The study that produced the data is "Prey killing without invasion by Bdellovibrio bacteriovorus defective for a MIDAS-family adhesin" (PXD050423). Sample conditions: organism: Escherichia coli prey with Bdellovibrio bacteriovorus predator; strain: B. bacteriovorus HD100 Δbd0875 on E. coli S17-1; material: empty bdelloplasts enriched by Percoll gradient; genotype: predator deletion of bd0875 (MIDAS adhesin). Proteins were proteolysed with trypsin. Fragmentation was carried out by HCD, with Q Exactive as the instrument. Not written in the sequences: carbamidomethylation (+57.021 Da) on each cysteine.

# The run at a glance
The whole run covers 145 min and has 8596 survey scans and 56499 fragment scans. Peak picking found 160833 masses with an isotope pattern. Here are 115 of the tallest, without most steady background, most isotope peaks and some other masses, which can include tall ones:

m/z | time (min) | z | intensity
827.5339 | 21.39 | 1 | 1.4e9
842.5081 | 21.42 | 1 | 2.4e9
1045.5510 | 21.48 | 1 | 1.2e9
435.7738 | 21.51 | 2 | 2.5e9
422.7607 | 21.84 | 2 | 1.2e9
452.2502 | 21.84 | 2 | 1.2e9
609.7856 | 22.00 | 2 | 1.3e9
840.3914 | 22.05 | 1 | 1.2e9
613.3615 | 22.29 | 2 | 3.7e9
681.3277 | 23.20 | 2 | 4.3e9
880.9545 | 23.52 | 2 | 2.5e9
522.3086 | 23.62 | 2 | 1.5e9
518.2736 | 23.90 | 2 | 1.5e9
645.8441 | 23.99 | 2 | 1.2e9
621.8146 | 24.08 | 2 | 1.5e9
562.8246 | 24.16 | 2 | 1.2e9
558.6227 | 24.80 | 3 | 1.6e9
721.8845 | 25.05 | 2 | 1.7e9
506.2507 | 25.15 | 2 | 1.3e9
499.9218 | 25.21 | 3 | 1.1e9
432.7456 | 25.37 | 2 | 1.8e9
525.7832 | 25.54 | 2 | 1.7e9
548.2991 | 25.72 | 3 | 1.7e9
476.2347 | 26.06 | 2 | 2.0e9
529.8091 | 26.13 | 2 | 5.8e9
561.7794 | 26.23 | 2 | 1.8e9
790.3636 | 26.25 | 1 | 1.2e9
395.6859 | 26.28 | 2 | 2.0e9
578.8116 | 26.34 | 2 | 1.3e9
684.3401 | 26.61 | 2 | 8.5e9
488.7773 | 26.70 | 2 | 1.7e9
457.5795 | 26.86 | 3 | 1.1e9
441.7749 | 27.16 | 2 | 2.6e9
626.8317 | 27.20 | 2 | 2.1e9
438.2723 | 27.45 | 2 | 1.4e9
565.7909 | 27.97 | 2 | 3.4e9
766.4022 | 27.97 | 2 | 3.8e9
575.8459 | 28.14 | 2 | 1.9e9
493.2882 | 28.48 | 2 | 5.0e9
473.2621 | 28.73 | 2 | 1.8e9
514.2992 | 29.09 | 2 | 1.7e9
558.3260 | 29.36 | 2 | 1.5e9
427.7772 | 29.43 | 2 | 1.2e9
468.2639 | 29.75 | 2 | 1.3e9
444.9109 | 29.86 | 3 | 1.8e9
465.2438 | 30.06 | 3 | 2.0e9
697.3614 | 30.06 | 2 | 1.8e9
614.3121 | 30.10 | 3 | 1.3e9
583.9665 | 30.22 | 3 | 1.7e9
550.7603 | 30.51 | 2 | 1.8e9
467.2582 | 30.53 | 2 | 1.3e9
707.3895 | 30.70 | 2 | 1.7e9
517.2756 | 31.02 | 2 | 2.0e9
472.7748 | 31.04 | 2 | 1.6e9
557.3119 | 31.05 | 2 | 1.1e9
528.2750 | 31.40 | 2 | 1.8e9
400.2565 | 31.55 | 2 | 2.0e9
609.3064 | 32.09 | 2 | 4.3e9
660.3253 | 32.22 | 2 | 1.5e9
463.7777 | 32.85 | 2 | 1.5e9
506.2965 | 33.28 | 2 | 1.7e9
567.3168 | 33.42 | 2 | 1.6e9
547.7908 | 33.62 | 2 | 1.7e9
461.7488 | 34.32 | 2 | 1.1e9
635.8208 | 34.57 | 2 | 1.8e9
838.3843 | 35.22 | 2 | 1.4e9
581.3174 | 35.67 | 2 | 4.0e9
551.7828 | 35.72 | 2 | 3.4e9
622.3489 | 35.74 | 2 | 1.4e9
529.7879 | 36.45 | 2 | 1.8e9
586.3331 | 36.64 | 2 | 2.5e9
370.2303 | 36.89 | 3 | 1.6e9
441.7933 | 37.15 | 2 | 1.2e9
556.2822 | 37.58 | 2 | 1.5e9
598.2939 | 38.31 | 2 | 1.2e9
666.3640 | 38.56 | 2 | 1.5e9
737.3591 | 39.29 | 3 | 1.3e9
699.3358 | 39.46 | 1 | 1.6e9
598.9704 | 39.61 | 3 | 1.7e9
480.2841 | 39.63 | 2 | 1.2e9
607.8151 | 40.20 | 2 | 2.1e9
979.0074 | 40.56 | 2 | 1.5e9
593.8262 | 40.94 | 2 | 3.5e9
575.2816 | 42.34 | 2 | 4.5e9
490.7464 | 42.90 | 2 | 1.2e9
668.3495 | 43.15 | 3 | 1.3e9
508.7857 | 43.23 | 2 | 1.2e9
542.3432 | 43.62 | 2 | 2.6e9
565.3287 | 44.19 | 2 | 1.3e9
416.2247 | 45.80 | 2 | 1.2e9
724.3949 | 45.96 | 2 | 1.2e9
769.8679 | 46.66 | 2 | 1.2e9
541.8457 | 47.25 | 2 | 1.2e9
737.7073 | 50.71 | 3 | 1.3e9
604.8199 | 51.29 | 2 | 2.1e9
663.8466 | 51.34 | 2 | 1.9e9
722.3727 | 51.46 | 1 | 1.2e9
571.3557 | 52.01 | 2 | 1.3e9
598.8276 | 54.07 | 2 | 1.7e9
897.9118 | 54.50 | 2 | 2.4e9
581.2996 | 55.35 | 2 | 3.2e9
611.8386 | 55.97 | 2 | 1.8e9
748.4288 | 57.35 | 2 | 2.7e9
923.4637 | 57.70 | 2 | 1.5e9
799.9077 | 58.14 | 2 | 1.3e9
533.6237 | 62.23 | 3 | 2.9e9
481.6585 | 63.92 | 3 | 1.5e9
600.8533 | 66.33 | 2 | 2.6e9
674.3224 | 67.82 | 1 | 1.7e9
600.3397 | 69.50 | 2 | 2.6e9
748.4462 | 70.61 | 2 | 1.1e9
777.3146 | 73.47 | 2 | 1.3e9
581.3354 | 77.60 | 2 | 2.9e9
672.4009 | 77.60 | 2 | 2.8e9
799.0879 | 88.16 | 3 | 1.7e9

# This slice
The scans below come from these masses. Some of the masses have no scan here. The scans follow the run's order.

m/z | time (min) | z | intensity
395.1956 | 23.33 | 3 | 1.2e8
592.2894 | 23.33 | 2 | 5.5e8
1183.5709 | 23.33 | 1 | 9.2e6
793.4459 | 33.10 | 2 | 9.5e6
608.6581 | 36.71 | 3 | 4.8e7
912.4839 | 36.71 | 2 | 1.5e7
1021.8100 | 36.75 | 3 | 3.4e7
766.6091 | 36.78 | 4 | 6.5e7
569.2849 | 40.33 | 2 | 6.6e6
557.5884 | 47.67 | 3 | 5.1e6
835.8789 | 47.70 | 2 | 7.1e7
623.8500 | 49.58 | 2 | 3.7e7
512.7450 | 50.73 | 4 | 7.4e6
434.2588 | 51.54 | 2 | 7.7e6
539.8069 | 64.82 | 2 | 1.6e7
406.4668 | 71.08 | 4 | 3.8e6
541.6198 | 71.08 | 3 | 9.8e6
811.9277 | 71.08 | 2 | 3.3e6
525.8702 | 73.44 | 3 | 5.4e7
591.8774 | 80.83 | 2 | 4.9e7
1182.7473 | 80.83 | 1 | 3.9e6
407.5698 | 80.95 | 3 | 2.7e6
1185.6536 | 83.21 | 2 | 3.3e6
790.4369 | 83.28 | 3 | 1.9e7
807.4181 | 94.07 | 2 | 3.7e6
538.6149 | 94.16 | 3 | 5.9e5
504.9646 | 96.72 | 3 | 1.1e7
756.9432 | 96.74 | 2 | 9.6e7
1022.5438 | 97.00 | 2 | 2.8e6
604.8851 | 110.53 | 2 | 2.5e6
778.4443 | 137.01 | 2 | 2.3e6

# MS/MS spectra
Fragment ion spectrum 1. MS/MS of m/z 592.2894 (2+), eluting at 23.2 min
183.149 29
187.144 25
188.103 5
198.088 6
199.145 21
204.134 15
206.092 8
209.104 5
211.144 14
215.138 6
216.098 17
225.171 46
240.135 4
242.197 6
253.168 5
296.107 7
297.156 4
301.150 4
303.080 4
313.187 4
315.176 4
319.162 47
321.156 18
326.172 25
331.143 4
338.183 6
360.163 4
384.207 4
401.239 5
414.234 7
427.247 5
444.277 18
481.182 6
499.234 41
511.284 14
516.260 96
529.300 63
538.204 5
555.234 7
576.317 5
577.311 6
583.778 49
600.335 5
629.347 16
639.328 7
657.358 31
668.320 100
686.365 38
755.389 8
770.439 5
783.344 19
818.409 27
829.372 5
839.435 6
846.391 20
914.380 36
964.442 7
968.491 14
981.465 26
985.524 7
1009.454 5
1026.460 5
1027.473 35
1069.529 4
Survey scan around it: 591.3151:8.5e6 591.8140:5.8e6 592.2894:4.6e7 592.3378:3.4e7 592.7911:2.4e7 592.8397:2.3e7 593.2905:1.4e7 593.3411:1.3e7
Candidate peptides:
1) RLMDLGCYR - very high
Peaks accounted for: a2 = 242.20 | b2-17 = 253.17 | b5^2+ = 315.18 | y2-17 = 321.16 | internal LGC = 331.14 | y2 = 338.18 | b3-17 = 384.21 | b3 = 401.24 | y3-17 = 481.18 | b4-17 = 499.23 | b4 = 516.26 | y4-17 = 538.20 | y4 = 555.23 | precursor-17^2+ = 583.78 | b5 = 629.35 | y5 = 668.32 | b6 = 686.37 | y6 = 783.34 | b7-17 = 829.37 | b7 = 846.39 | y7 = 914.38 | a8 = 981.47 | b8 = 1009.45 | y8 = 1027.47
Looks chimeric with: VVNTLGAPIDGK, 2+, precursor 592.34. Ions: b2 = 199.15 | y2 = 204.13 | b3 = 313.19 | y3 = 319.16 | b4 = 414.23 | y5 = 529.30 | y6 = 600.34 | y7 = 657.36 | y8 = 770.44 | y10 = 985.52

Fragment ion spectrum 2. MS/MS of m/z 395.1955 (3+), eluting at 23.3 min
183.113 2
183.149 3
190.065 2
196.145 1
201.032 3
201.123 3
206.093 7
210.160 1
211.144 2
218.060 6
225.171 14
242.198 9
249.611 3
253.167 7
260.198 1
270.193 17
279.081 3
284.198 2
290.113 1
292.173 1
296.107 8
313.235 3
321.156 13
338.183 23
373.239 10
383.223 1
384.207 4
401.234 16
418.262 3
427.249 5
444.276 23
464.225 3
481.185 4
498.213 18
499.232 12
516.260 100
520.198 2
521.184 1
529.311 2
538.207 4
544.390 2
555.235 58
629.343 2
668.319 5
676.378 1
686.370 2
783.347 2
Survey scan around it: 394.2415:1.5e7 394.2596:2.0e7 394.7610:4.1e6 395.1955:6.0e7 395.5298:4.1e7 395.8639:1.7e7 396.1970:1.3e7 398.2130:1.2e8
Same neutral mass as scan 1, in a different charge state and at about the same time. Shared peaks include scan 1's b3, b4, b5, b6, y2, y4, y5 and y6.
Candidate peptides:
1) RLMDLGCYR - very high
Peaks accounted for: internal GC-28 = 190.07 | b3^2+ = 201.12 | internal GC = 218.06 | a2 = 242.20 | y3^2+ = 249.61 | b2-17 = 253.17 | b2 = 270.19 | y2-17 = 321.16 | y2 = 338.18 | a3 = 373.24 | b3-18 = 383.22 | b3-17 = 384.21 | b3 = 401.23 | y3-17 = 481.19 | y3 = 498.21 | b4-17 = 499.23 | b4 = 516.26 | y4-17 = 538.21 | y4 = 555.24 | b5 = 629.34 | y5 = 668.32 | b6 = 686.37 | y6 = 783.35

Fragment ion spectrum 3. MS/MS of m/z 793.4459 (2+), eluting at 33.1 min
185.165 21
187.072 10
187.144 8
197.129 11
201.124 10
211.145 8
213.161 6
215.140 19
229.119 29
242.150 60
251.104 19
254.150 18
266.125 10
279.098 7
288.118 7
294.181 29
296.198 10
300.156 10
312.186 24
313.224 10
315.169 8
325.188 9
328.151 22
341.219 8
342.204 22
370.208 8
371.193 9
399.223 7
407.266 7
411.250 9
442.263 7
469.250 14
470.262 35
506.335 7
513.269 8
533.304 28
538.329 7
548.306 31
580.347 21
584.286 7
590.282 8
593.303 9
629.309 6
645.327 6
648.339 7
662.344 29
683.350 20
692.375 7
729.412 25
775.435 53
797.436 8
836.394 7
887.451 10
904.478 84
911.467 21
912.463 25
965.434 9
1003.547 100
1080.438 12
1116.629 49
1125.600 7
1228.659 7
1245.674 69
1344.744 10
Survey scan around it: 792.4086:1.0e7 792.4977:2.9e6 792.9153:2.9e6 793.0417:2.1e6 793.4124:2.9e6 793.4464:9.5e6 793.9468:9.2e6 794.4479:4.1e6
Candidate peptides:
1) AGLVELVEINHVHR - very high
Peaks accounted for: internal LV-28 = 185.17 | internal VE-28 = 201.12 | internal LV = 213.16 | internal VE = 229.12 | b3 = 242.15 | a4 = 313.22 | b4 = 341.22 | internal LVE = 342.20 | internal GLVE = 399.22 | y3 = 411.25 | b5 = 470.26 | y4 = 548.31 | y5-17 = 645.33 | y5 = 662.34 | y12^2+ = 729.41 | y6 = 775.44 | y7-17 = 887.45 | y7 = 904.48 | y8 = 1003.55 | y9 = 1116.63 | y10 = 1245.67 | y11 = 1344.74
Looks chimeric with: ASLGETIDIVDHQGK, 2+, precursor 791.91. Ions: y4 = 469.25 | y6 = 683.35 | y8 = 911.47 | y10 = 1125.60

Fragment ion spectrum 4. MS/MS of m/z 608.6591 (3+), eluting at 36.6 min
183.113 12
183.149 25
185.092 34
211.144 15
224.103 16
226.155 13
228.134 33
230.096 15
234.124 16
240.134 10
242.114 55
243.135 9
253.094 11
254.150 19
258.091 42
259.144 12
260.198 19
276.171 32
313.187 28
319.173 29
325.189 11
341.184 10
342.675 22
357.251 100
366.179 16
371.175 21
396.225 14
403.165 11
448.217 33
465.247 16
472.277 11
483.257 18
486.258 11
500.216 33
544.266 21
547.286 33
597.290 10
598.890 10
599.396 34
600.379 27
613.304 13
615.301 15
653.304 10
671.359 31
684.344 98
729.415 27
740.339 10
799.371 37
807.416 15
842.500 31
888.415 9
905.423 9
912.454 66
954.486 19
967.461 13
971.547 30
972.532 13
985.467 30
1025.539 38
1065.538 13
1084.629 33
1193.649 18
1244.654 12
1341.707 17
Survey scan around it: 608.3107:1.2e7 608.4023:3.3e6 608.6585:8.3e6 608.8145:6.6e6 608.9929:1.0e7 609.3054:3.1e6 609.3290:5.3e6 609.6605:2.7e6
Candidate peptides:
1) SPGVAAPCLEIEKDPLK - very high
Peaks accounted for: b2 = 185.09 | b3-18 = 224.10 | internal GVA = 228.13 | internal AAP = 240.13 | b3 = 242.11 | internal PGV = 254.15 | y2 = 260.20 | a4 = 313.19 | internal PGVA = 325.19 | b4 = 341.18 | y3 = 357.25 | internal PCL = 371.18 | internal PGVAA = 396.23 | internal CLE = 403.17 | b6-18 = 465.25 | y4 = 472.28 | b6 = 483.26 | internal IEKD = 486.26 | internal PCLE = 500.22 | y5 = 600.38 | internal PCLEI = 613.30 | y11^2+ = 671.36 | y6 = 729.42 | b8 = 740.34 | y7 = 842.50 | y8 = 971.55 | y9 = 1084.63 | y10 = 1244.65 | y11 = 1341.71

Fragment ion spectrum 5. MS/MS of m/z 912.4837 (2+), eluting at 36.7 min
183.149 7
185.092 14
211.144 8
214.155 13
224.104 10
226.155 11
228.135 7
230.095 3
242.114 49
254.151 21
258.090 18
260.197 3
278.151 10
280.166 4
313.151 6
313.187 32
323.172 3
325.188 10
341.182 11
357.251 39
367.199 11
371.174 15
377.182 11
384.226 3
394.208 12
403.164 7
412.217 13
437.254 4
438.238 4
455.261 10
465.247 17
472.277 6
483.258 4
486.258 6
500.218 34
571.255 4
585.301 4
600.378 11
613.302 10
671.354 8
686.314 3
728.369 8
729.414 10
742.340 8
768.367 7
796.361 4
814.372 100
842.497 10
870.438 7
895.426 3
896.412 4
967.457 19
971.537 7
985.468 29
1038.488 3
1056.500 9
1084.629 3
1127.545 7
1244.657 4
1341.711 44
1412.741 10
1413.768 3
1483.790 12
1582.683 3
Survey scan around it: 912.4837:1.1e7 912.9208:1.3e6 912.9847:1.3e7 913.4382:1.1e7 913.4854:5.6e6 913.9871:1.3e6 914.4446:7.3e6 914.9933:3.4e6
Same neutral mass as scan 4, at another charge and at about the same time. Shared peaks include that scan's y5, y6, y7, y8, y9, y10, y11 and y11^2+.
Candidate peptides:
1) SPGVAAPCLEIEKDPLK - very high
Peaks accounted for: b2 = 185.09 | b3-18 = 224.10 | internal GVA = 228.14 | b3 = 242.11 | internal PGV = 254.15 | y2 = 260.20 | a4 = 313.19 | b4-18 = 323.17 | internal PGVA = 325.19 | b4 = 341.18 | y3 = 357.25 | internal PCL = 371.17 | a5 = 384.23 | b5-18 = 394.21 | internal CLE = 403.16 | b5 = 412.22 | a6 = 455.26 | b6-18 = 465.25 | y4 = 472.28 | b6 = 483.26 | internal IEKD = 486.26 | internal PCLE = 500.22 | y5 = 600.38 | internal PCLEI = 613.30 | y11^2+ = 671.35 | y6 = 729.41 | internal PCLEIE = 742.34 | y7 = 842.50 | y8 = 971.54 | y9 = 1084.63 | y10 = 1244.66 | y11 = 1341.71 | y12 = 1412.74 | y13 = 1483.79

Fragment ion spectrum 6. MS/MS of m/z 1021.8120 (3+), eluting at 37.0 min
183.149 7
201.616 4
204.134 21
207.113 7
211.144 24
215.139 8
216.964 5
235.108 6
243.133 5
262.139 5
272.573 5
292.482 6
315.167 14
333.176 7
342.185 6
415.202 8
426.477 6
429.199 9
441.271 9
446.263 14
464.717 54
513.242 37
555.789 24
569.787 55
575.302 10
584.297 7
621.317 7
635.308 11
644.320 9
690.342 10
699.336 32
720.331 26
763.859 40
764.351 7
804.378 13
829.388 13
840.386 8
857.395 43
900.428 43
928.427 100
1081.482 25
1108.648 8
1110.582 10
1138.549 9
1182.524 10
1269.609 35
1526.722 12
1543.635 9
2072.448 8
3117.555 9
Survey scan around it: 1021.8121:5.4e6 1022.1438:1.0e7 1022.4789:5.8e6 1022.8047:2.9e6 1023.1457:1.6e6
Candidate peptides:
1) AYVDRDHAPLMQEINQTGGYNDEIEGK - very high
Peaks accounted for: internal PL-28 = 183.15 | y2 = 204.13 | a2 = 207.11 | internal PL = 211.14 | internal EI-28 = 215.14 | b2 = 235.11 | internal EI = 243.13 | y3-18 = 315.17 | y3 = 333.18 | internal PLM = 342.19 | b7^2+ = 429.20 | y4 = 446.26 | b8^2+ = 464.72 | b9^2+ = 513.24 | b10^2+ = 569.79 | y5 = 575.30 | b11^2+ = 635.31 | b12^2+ = 699.34 | b6 = 720.33 | b13^2+ = 763.86 | y7 = 804.38 | b7 = 857.40 | a8 = 900.43 | b8 = 928.43 | y10 = 1081.48 | y11 = 1182.52 | b11 = 1269.61 | b13 = 1526.72

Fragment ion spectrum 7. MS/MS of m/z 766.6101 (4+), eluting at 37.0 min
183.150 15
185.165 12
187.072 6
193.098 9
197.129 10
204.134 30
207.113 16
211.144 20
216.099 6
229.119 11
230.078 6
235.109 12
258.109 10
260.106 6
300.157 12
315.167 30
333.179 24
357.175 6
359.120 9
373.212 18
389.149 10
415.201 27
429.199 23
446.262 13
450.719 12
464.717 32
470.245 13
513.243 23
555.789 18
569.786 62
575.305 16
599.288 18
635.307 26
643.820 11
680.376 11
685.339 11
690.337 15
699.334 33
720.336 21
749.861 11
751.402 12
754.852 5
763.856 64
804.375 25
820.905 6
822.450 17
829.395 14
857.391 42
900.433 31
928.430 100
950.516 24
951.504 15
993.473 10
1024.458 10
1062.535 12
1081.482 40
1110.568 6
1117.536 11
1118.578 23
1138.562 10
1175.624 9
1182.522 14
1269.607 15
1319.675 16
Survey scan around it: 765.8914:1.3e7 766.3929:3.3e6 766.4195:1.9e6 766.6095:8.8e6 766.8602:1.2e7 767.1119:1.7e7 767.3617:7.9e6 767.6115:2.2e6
The same neutral mass as scan 6, in a different charge state and at about the same time. Shared peaks include scan 6's b13^2+, y2, y3, y4, y5, y7, y10 and y11.
Candidate peptides:
1) AYVDRDHAPLMQEINQTGGYNDEIEGK - very high
Peaks accounted for: internal PL-28 = 183.15 | internal EG = 187.07 | y2 = 204.13 | a2 = 207.11 | internal PL = 211.14 | internal TGG = 216.10 | internal ND = 230.08 | b2 = 235.11 | internal QE = 258.11 | internal MQ = 260.11 | internal IEG = 300.16 | y3-18 = 315.17 | y3 = 333.18 | internal EIN = 357.18 | internal NDE = 359.12 | internal MQE = 389.15 | b7^2+ = 429.20 | y4 = 446.26 | b8^2+ = 464.72 | internal PLMQ = 470.25 | b9^2+ = 513.24 | b10^2+ = 569.79 | y5 = 575.31 | internal PLMQE = 599.29 | b11^2+ = 635.31 | y6 = 690.34 | b12^2+ = 699.33 | b6 = 720.34 | b13-18^2+ = 754.85 | b13^2+ = 763.86 | y7 = 804.38 | a7 = 829.40 | b7 = 857.39 | a8 = 900.43 | b8 = 928.43 | y9 = 1024.46 | y10 = 1081.48 | a10 = 1110.57 | b10 = 1138.56 | y11 = 1182.52 | b11 = 1269.61

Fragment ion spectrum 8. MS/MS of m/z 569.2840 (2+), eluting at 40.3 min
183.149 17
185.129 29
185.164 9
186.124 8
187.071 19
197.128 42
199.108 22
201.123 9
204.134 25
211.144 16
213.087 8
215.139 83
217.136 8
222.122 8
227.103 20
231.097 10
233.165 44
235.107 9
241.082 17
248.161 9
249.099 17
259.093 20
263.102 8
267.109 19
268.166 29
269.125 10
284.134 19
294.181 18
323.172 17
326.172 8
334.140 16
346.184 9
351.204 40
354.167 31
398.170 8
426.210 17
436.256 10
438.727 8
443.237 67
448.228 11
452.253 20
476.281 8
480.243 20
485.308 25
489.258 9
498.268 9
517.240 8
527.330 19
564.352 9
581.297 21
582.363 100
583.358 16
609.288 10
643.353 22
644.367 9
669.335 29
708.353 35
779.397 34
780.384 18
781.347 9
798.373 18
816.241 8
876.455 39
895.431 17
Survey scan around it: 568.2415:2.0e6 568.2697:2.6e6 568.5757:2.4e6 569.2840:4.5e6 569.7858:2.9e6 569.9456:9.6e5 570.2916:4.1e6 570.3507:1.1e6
Candidate peptides:
1) EIPEGNFFGK - very high
Peaks accounted for: y2-18 = 186.12 | y2 = 204.13 | a2 = 215.14 | y3 = 351.20 | y8^2+ = 448.23 | y4 = 498.27 | y6 = 669.34 | y7-17 = 781.35 | y7 = 798.37 | y8 = 895.43

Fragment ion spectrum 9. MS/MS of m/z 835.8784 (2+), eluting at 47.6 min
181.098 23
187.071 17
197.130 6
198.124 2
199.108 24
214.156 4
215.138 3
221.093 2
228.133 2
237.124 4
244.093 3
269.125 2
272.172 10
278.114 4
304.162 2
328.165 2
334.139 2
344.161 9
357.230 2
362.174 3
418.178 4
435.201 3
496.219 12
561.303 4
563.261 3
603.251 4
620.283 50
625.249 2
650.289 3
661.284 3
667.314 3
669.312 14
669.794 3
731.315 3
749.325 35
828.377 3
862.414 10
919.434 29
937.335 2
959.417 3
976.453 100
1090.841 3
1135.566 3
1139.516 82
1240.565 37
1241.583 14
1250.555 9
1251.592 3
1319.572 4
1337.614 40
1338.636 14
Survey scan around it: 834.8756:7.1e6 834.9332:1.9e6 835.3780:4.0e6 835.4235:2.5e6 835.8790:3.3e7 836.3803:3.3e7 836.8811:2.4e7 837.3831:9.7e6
Candidate peptides:
1) EGFPTYGGLEGGAMER - very high
Peaks accounted for: internal PT-18 = 181.10 | b2 = 187.07 | internal PT = 199.11 | internal YG = 221.09 | internal GGL = 228.13 | internal EGG = 244.09 | internal YGG = 278.11 | y2 = 304.16 | b3 = 334.14 | internal PTY-18 = 344.16 | internal PTY = 362.17 | y3-17 = 418.18 | y3 = 435.20 | y5 = 563.26 | y6-17 = 603.25 | y6 = 620.28 | y13^2+ = 669.31 | y7-18 = 731.32 | y7 = 749.33 | y8 = 862.41 | y9 = 919.43 | y10 = 976.45 | y11 = 1139.52 | y12 = 1240.57 | y13 = 1337.61

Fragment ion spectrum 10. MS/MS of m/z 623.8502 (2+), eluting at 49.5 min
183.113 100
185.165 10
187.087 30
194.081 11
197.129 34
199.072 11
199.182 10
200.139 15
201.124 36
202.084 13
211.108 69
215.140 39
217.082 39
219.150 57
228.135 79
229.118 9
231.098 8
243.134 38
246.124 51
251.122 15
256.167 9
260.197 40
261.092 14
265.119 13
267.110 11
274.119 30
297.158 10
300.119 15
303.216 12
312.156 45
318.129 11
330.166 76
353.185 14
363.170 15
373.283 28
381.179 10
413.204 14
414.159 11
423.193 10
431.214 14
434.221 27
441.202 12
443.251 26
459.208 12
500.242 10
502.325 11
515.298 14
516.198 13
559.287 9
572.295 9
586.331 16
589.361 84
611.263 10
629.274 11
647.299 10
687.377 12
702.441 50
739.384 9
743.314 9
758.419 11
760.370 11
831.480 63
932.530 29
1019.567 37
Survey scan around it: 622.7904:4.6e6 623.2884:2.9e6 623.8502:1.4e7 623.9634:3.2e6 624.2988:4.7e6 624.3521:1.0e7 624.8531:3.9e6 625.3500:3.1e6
Candidate peptides:
1) LNSTEISELIK - very high
Peaks accounted for: a2 = 200.14 | b2-17 = 211.11 | b2 = 228.14 | y2 = 260.20 | b3-18 = 297.16 | internal STE-18 = 300.12 | internal EIS-18 = 312.16 | internal STE = 318.13 | internal EIS = 330.17 | y3 = 373.28 | internal STEI = 431.21 | internal ISEL = 443.25 | internal EISE = 459.21 | y4 = 502.33 | y5 = 589.36 | y6 = 702.44 | y7 = 831.48 | y8 = 932.53 | y9 = 1019.57

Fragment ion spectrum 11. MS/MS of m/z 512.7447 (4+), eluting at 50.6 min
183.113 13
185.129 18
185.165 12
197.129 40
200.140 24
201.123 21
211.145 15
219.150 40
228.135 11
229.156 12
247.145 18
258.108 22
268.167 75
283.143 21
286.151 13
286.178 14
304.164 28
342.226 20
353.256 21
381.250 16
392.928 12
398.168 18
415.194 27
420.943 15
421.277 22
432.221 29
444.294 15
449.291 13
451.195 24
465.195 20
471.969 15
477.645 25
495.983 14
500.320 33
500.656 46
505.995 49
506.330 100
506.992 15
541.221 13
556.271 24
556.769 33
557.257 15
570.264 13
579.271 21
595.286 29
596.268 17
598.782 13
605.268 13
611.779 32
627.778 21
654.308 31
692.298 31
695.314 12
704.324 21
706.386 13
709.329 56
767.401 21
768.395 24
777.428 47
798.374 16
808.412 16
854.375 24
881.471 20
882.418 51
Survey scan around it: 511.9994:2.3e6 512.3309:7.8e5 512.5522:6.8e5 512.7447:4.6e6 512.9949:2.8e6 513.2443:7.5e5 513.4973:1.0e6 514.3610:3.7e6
Candidate peptides:
1) AKPGQDFFPLTVNYQER and a calcium ion in place of two protons (+37.947 Da), position not fixed by the fragments - low
Peaks accounted for: b2-17 = 183.11 | b2 = 200.14 | y2-18 = 286.15 | y2 = 304.16 | y3-17 = 415.19 | y3 = 432.22 | b8^2+ = 465.20 | b10^2+ = 570.26 | y4 = 595.29 | b11-18^2+ = 611.78 | y5-17 = 692.30 | y5 = 709.33

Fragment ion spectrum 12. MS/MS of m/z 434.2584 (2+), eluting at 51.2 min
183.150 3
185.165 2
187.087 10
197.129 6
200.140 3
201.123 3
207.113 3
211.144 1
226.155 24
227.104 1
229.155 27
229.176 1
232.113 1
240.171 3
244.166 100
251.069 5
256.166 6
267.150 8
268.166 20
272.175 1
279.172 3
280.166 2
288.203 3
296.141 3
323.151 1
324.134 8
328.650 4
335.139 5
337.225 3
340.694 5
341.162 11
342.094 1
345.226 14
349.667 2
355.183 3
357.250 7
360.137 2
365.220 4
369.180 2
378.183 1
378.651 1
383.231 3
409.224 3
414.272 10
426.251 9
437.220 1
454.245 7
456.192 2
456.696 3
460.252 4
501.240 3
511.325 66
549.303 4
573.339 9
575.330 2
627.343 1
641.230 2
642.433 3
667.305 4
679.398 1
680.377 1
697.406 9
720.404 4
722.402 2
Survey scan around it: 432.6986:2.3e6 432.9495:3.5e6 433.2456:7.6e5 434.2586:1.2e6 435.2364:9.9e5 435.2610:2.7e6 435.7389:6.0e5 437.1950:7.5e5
Candidate peptides:
1) GLWPGLPK - very high
Peaks accounted for: internal LP-28 = 183.15 | internal LP = 211.14 | y2-18 = 226.16 | y2 = 244.17 | y5^2+ = 256.17 | internal PGL = 268.17 | y6-17^2+ = 340.69 | internal WPG = 341.16 | y3 = 357.25 | internal PGLP = 365.22 | y4 = 414.27 | a4 = 426.25 | b4 = 454.25 | y5 = 511.33 | y6-17 = 680.38 | y6 = 697.41

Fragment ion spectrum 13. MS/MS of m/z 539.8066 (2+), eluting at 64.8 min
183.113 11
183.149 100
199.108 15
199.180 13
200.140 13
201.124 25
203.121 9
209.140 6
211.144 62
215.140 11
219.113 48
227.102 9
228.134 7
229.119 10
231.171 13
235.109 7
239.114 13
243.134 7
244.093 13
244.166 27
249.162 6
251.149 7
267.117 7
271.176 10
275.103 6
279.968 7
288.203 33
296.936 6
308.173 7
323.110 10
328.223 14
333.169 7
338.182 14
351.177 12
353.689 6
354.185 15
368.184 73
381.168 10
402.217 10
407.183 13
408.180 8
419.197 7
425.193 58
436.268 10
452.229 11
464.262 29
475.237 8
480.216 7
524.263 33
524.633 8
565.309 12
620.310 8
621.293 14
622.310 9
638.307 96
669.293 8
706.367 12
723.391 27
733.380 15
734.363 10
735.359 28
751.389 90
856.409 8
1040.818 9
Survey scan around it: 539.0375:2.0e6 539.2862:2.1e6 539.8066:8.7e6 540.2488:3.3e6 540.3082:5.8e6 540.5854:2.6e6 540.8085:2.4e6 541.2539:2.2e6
Candidate peptides:
1) WTHVNIPLV - very high
Peaks accounted for: y2 = 231.17 | y3 = 328.22 | internal THV = 338.18 | internal HVN = 351.18 | b3-18 = 407.18 | b3 = 425.19 | internal THVN = 452.23 | internal HVNI = 464.26 | b4 = 524.26 | b5 = 638.31 | a6 = 723.39 | b6-18 = 733.38 | b6-17 = 734.36 | b6 = 751.39

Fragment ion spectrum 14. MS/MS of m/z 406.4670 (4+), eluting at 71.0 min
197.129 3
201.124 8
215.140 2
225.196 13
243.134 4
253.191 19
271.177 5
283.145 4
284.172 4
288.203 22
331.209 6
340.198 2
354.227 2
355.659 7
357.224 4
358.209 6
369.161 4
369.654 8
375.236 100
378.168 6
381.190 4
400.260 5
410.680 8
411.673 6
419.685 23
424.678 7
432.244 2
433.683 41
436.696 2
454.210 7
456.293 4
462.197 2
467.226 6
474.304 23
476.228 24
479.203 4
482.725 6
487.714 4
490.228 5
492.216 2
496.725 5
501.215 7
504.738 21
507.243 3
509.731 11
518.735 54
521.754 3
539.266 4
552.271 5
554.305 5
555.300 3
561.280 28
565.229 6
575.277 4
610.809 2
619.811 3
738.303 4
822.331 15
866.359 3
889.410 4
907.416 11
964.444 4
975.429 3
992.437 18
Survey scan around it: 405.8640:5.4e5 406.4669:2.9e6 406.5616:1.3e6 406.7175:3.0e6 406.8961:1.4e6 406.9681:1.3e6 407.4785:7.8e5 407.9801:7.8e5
Candidate peptides:
1) LTGLEGEQLGIVSLR with a calcium ion in place of two protons (+37.947 Da); the site is not settled - high
Peaks accounted for: b2-18 = 197.13 | b2 = 215.14 | y2-17 = 271.18 | y2 = 288.20 | y3-18 = 357.22 | y3-17 = 358.21 | y3 = 375.24 | y4-18 = 456.29 | y4 = 474.30 | y11-18^2+ = 610.81 | y11^2+ = 619.81 | b7 = 738.30 | b8 = 866.36

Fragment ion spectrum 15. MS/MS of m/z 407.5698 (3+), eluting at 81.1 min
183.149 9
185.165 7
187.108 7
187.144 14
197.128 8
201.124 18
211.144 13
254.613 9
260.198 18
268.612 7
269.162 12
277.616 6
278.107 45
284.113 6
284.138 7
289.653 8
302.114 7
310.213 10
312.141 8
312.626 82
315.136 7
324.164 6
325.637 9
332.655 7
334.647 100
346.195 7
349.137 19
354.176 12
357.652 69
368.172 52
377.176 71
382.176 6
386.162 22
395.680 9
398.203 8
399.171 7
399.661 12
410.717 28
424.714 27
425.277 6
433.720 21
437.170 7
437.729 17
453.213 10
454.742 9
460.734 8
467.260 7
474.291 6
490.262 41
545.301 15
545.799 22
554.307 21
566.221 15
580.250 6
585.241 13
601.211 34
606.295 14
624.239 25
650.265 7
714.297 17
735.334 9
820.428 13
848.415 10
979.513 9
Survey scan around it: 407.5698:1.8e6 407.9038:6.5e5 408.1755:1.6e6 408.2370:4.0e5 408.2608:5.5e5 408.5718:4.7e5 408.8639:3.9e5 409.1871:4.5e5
Candidate peptides: no reliable match

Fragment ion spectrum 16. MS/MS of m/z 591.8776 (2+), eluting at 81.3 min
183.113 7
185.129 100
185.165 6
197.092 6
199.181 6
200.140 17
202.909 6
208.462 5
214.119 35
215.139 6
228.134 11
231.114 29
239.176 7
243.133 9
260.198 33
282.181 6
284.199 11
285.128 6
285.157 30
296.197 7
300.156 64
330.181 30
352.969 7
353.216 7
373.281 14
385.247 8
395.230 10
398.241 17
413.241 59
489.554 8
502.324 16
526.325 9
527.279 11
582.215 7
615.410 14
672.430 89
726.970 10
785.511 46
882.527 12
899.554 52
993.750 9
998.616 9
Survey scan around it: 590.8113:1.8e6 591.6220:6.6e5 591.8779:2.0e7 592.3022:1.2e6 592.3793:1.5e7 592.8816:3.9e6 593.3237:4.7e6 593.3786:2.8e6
Candidate peptides:
1) LAVNIGLEILK - very high
Peaks accounted for: b2 = 185.13 | internal NI-28 = 200.14 | internal VN = 214.12 | internal LE-28 = 215.14 | internal NI = 228.13 | internal LE = 243.13 | y2 = 260.20 | b3 = 284.20 | internal AVN = 285.16 | internal GLE = 300.16 | y3 = 373.28 | b4 = 398.24 | internal IGLE = 413.24 | y4 = 502.32 | y10-18^2+ = 526.33 | y5 = 615.41 | y6 = 672.43 | y7 = 785.51 | y8-17 = 882.53 | y8 = 899.55 | y9 = 998.62

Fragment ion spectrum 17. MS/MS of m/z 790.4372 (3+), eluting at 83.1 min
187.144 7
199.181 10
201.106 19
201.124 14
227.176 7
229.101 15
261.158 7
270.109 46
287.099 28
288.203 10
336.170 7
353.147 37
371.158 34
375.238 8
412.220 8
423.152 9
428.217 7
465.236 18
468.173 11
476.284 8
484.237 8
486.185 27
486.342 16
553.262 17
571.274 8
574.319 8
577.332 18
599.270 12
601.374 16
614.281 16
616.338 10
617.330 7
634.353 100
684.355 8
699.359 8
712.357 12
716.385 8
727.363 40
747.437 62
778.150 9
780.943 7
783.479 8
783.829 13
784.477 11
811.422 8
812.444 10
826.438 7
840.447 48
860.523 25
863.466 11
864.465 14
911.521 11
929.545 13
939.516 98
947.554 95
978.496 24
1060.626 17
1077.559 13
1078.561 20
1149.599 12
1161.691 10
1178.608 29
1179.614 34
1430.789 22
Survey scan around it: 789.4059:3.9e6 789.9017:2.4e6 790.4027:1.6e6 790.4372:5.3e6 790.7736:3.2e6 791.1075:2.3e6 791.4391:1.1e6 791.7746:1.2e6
Candidate peptides:
1) KPSDADILVPGDTISLIGTTSLR - very high
Peaks accounted for: internal IL-28 = 199.18 | internal IS = 201.12 | internal IL = 227.18 | internal PGD = 270.11 | y2 = 288.20 | internal PSDA = 371.16 | y3 = 375.24 | b4 = 428.22 | y4 = 476.28 | internal PSDAD = 486.19 | internal PGDTIS = 571.27 | y5 = 577.33 | internal PSDADI = 599.27 | b6 = 614.28 | y6-18 = 616.34 | y6-17 = 617.33 | y6 = 634.35 | b7 = 727.36 | y7 = 747.44 | b8 = 840.45 | y8 = 860.52 | a9 = 911.52 | y9-18 = 929.55 | b9 = 939.52 | y9 = 947.55 | y11 = 1161.69 | y14 = 1430.79

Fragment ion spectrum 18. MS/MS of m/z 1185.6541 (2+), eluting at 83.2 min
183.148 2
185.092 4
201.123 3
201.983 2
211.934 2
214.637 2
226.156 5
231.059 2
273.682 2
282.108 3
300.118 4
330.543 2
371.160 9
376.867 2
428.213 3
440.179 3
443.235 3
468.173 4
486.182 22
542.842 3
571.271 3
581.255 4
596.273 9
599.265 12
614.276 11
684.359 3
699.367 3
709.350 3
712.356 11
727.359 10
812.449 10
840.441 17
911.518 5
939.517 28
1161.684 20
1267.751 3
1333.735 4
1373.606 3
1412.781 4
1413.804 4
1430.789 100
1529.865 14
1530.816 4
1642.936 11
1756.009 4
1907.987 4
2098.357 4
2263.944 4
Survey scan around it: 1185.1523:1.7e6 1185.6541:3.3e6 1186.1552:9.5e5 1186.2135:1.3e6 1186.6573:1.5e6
Candidate peptides:
1) KPSDADILVPGDTISLIGTTSLR isolated at M+1 - high
Peaks accounted for: internal PS = 185.09 | internal IS = 201.12 | b2 = 226.16 | internal PSD-18 = 282.11 | internal PSD = 300.12 | b4 = 428.21 | internal PSDAD = 486.18 | internal PGDTIS = 571.27 | b6-18 = 596.27 | internal PSDADI = 599.27 | b6 = 614.28 | a7 = 699.37 | b7-18 = 709.35 | b7 = 727.36 | a8 = 812.45 | b8 = 840.44 | a9 = 911.52 | b9 = 939.52 | y11 = 1161.68 | y13 = 1333.74 | y14-18 = 1412.78 | y14 = 1430.79 | y15 = 1529.87 | y16 = 1642.94 | y17 = 1756.01

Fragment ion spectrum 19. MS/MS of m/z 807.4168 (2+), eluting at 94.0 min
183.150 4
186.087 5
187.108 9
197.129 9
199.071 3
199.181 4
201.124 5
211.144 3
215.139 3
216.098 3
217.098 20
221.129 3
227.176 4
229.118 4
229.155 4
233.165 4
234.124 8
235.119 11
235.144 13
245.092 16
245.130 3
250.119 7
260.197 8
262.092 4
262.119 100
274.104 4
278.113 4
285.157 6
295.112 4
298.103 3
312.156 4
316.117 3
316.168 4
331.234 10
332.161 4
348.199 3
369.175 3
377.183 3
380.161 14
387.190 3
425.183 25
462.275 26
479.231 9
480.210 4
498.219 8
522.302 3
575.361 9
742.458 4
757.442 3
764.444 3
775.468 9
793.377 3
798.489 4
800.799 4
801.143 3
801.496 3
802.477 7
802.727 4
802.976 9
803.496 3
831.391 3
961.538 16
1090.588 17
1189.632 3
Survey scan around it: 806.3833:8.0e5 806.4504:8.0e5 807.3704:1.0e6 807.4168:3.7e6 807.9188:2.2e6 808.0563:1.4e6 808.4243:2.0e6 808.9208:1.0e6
Candidate peptides:
1) FNYVEGESLIMALK - very high
Peaks accounted for: internal LI-28 = 199.18 | internal SL = 201.12 | internal LI = 227.18 | internal VE = 229.12 | a2 = 234.12 | b2-17 = 245.09 | internal IM = 245.13 | internal NY-28 = 250.12 | y2 = 260.20 | b2 = 262.12 | internal GES = 274.10 | internal NY = 278.11 | internal EGE-18 = 298.10 | internal EGE = 316.12 | internal IMA = 316.17 | y3 = 331.23 | internal NYV = 377.18 | internal GESL = 387.19 | b3 = 425.18 | y4 = 462.28 | y5 = 575.36 | y7 = 775.47 | y9 = 961.54 | y10 = 1090.59

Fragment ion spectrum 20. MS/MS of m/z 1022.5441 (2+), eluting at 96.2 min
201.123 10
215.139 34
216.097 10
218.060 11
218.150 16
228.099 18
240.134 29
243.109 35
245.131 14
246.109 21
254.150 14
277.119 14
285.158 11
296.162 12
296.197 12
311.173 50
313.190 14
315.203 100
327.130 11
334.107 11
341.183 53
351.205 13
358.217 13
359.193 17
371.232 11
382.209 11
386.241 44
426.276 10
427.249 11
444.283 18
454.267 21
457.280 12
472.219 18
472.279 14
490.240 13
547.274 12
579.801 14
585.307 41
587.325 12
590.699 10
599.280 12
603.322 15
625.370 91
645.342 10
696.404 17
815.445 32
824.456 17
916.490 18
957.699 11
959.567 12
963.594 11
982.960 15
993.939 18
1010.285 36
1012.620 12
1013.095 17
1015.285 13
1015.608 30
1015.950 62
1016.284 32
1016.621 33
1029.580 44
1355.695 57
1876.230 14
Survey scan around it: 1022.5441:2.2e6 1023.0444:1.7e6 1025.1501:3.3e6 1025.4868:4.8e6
Candidate peptides:
1) TGSLIMIFEVEGAAPAAAPAK - very high
Peaks accounted for: y2-17 = 201.12 | y2 = 218.15 | b3-18 = 228.10 | internal AAP = 240.13 | b3 = 246.11 | internal AAPA = 311.17 | y3 = 315.20 | b4-18 = 341.18 | internal LIM = 358.22 | b4 = 359.19 | internal GSLI = 371.23 | y4 = 386.24 | a5 = 444.28 | b5-18 = 454.27 | y5 = 457.28 | b5 = 472.28 | b6-18 = 585.31 | b6 = 603.32 | y7 = 625.37 | y8 = 696.40 | y10 = 824.46

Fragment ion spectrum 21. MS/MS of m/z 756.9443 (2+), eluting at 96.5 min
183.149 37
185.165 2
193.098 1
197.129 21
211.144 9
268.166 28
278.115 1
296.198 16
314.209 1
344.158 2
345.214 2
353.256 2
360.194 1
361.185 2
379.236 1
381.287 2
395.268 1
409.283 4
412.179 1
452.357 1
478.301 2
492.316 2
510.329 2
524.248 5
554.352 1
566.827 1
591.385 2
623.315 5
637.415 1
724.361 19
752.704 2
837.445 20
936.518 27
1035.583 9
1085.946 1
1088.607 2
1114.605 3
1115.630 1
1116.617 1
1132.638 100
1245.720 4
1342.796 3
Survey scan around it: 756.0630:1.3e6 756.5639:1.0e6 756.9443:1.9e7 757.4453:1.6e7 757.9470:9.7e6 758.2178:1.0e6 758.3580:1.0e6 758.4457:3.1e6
Candidate peptides:
1) GLPIPVVITVYADR - very high
Peaks accounted for: internal LP-28 = 183.15 | internal PV = 197.13 | internal LP = 211.14 | b3 = 268.17 | internal PVV = 296.20 | internal VIT = 314.21 | y3-17 = 344.16 | y3 = 361.19 | internal IPVV = 409.28 | b5 = 478.30 | internal PVVIT = 510.33 | y4 = 524.25 | y10^2+ = 566.83 | y5 = 623.32 | y6 = 724.36 | y7 = 837.45 | y8 = 936.52 | y9 = 1035.58 | y10 = 1132.64 | y11 = 1245.72

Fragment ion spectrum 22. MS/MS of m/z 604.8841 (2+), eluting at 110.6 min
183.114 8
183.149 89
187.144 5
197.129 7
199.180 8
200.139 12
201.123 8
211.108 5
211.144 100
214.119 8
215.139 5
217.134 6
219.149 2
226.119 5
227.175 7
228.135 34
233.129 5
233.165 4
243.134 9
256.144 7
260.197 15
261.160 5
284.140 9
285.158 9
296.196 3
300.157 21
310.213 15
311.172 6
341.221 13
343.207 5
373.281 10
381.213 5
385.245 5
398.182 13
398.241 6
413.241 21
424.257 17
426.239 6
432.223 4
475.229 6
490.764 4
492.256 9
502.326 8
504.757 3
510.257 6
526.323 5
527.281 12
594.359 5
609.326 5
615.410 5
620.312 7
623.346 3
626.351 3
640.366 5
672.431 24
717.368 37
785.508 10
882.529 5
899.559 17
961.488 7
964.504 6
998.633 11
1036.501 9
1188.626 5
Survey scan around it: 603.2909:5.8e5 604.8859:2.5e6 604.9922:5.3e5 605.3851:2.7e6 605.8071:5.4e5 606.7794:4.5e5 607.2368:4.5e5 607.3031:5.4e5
Against scan 16, the neutral mass is about 26.01 Da heavier. Shared peaks include that scan's y2, y3, y4, y5, y6, y7, y8 and y9. Shifted by that mass: scan 16's b2 to 211.14, b3 to 310.21, b4 to 424.26.
Candidate peptides:
1) [Delta:H(2)C(2)]-LAVNIGLEILK - high
Peaks accounted for: a2 = 183.15 | internal IL-28 = 199.18 | internal NI-28 = 200.14 | b2 = 211.14 | internal VN = 214.12 | internal LE-28 = 215.14 | internal IL = 227.18 | internal NI = 228.14 | internal LE = 243.13 | y2 = 260.20 | internal AVN = 285.16 | internal GLE = 300.16 | b3 = 310.21 | y3 = 373.28 | internal AVNI = 398.24 | internal IGLE = 413.24 | b4 = 424.26 | y4 = 502.33 | b6 = 594.36 | y5 = 615.41 | y6 = 672.43 | y7 = 785.51 | y8-17 = 882.53 | y8 = 899.56 | y9 = 998.63

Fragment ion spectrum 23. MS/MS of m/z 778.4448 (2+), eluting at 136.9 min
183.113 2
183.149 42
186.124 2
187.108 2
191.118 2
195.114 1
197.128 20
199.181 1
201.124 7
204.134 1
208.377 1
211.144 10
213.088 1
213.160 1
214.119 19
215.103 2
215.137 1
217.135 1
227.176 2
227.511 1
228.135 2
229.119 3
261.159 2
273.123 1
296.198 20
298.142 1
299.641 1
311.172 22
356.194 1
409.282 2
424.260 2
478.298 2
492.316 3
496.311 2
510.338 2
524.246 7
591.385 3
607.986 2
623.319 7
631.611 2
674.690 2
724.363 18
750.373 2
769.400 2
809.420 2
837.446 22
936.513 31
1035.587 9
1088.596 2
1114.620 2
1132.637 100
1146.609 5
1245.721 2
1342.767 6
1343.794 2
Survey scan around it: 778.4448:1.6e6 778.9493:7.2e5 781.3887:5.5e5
Against scan 21, this peptide measures about 43.00 Da heavier. The peaks in common include scan 21's y4, y5, y6, y7, y8, y9, y10 and y11. Shifted by that mass: that scan's b3 to 311.17.
Candidate peptides:
1) [Carbamyl]-GLPIPVVITVYADR - high
Peaks accounted for: internal TV-18 = 183.11 | internal LP-28 = 183.15 | a2 = 186.12 | internal PV = 197.13 | internal TV = 201.12 | internal LP = 211.14 | internal VI = 213.16 | b2 = 214.12 | internal IT = 215.14 | y2-17 = 273.12 | internal PVV = 296.20 | b3 = 311.17 | internal IPVV = 409.28 | b4 = 424.26 | y4 = 524.25 | y5 = 623.32 | y6 = 724.36 | y7 = 837.45 | y8 = 936.51 | y9 = 1035.59 | y10-18 = 1114.62 | y10 = 1132.64 | y11 = 1245.72 | y12 = 1342.77

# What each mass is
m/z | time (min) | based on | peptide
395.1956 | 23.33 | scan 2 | RLMDLGCYR
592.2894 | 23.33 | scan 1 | RLMDLGCYR
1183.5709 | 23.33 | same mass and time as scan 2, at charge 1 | RLMDLGCYR
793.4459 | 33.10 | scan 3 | AGLVELVEINHVHR
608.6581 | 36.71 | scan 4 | SPGVAAPCLEIEKDPLK
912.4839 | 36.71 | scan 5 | SPGVAAPCLEIEKDPLK
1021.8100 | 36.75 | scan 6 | AYVDRDHAPLMQEINQTGGYNDEIEGK
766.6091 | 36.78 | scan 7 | AYVDRDHAPLMQEINQTGGYNDEIEGK
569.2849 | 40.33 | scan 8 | EIPEGNFFGK
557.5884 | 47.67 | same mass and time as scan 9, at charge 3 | EGFPTYGGLEGGAMER
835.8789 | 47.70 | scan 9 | EGFPTYGGLEGGAMER
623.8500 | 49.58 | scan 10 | LNSTEISELIK
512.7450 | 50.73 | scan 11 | AKPGQDFFPLTVNYQER with a calcium ion in place of two protons (+37.947 Da) (unlocalised) (only a guess)
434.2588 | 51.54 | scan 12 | GLWPGLPK
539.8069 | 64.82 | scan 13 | WTHVNIPLV
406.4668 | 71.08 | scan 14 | LTGLEGEQLGIVSLR with a calcium ion in place of two protons (+37.947 Da); the site is not settled
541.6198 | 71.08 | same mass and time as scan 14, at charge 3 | LTGLEGEQLGIVSLR + a calcium ion in place of two protons (+37.947 Da) (site open)
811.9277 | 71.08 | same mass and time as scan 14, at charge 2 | LTGLEGEQLGIVSLR + a calcium ion in place of two protons (+37.947 Da) (site open)
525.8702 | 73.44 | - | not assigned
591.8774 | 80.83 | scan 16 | LAVNIGLEILK
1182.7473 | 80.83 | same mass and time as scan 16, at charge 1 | LAVNIGLEILK
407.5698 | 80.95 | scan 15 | not assigned
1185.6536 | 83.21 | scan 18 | KPSDADILVPGDTISLIGTTSLR isolated at M+1
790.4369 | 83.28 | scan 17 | KPSDADILVPGDTISLIGTTSLR
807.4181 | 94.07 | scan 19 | FNYVEGESLIMALK
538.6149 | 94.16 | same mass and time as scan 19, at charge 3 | FNYVEGESLIMALK
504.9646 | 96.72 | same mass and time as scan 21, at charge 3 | GLPIPVVITVYADR
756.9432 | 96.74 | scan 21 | GLPIPVVITVYADR
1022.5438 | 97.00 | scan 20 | TGSLIMIFEVEGAAPAAAPAK
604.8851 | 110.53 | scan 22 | [Delta:H(2)C(2)]-LAVNIGLEILK
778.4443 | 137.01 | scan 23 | [Carbamyl]-GLPIPVVITVYADR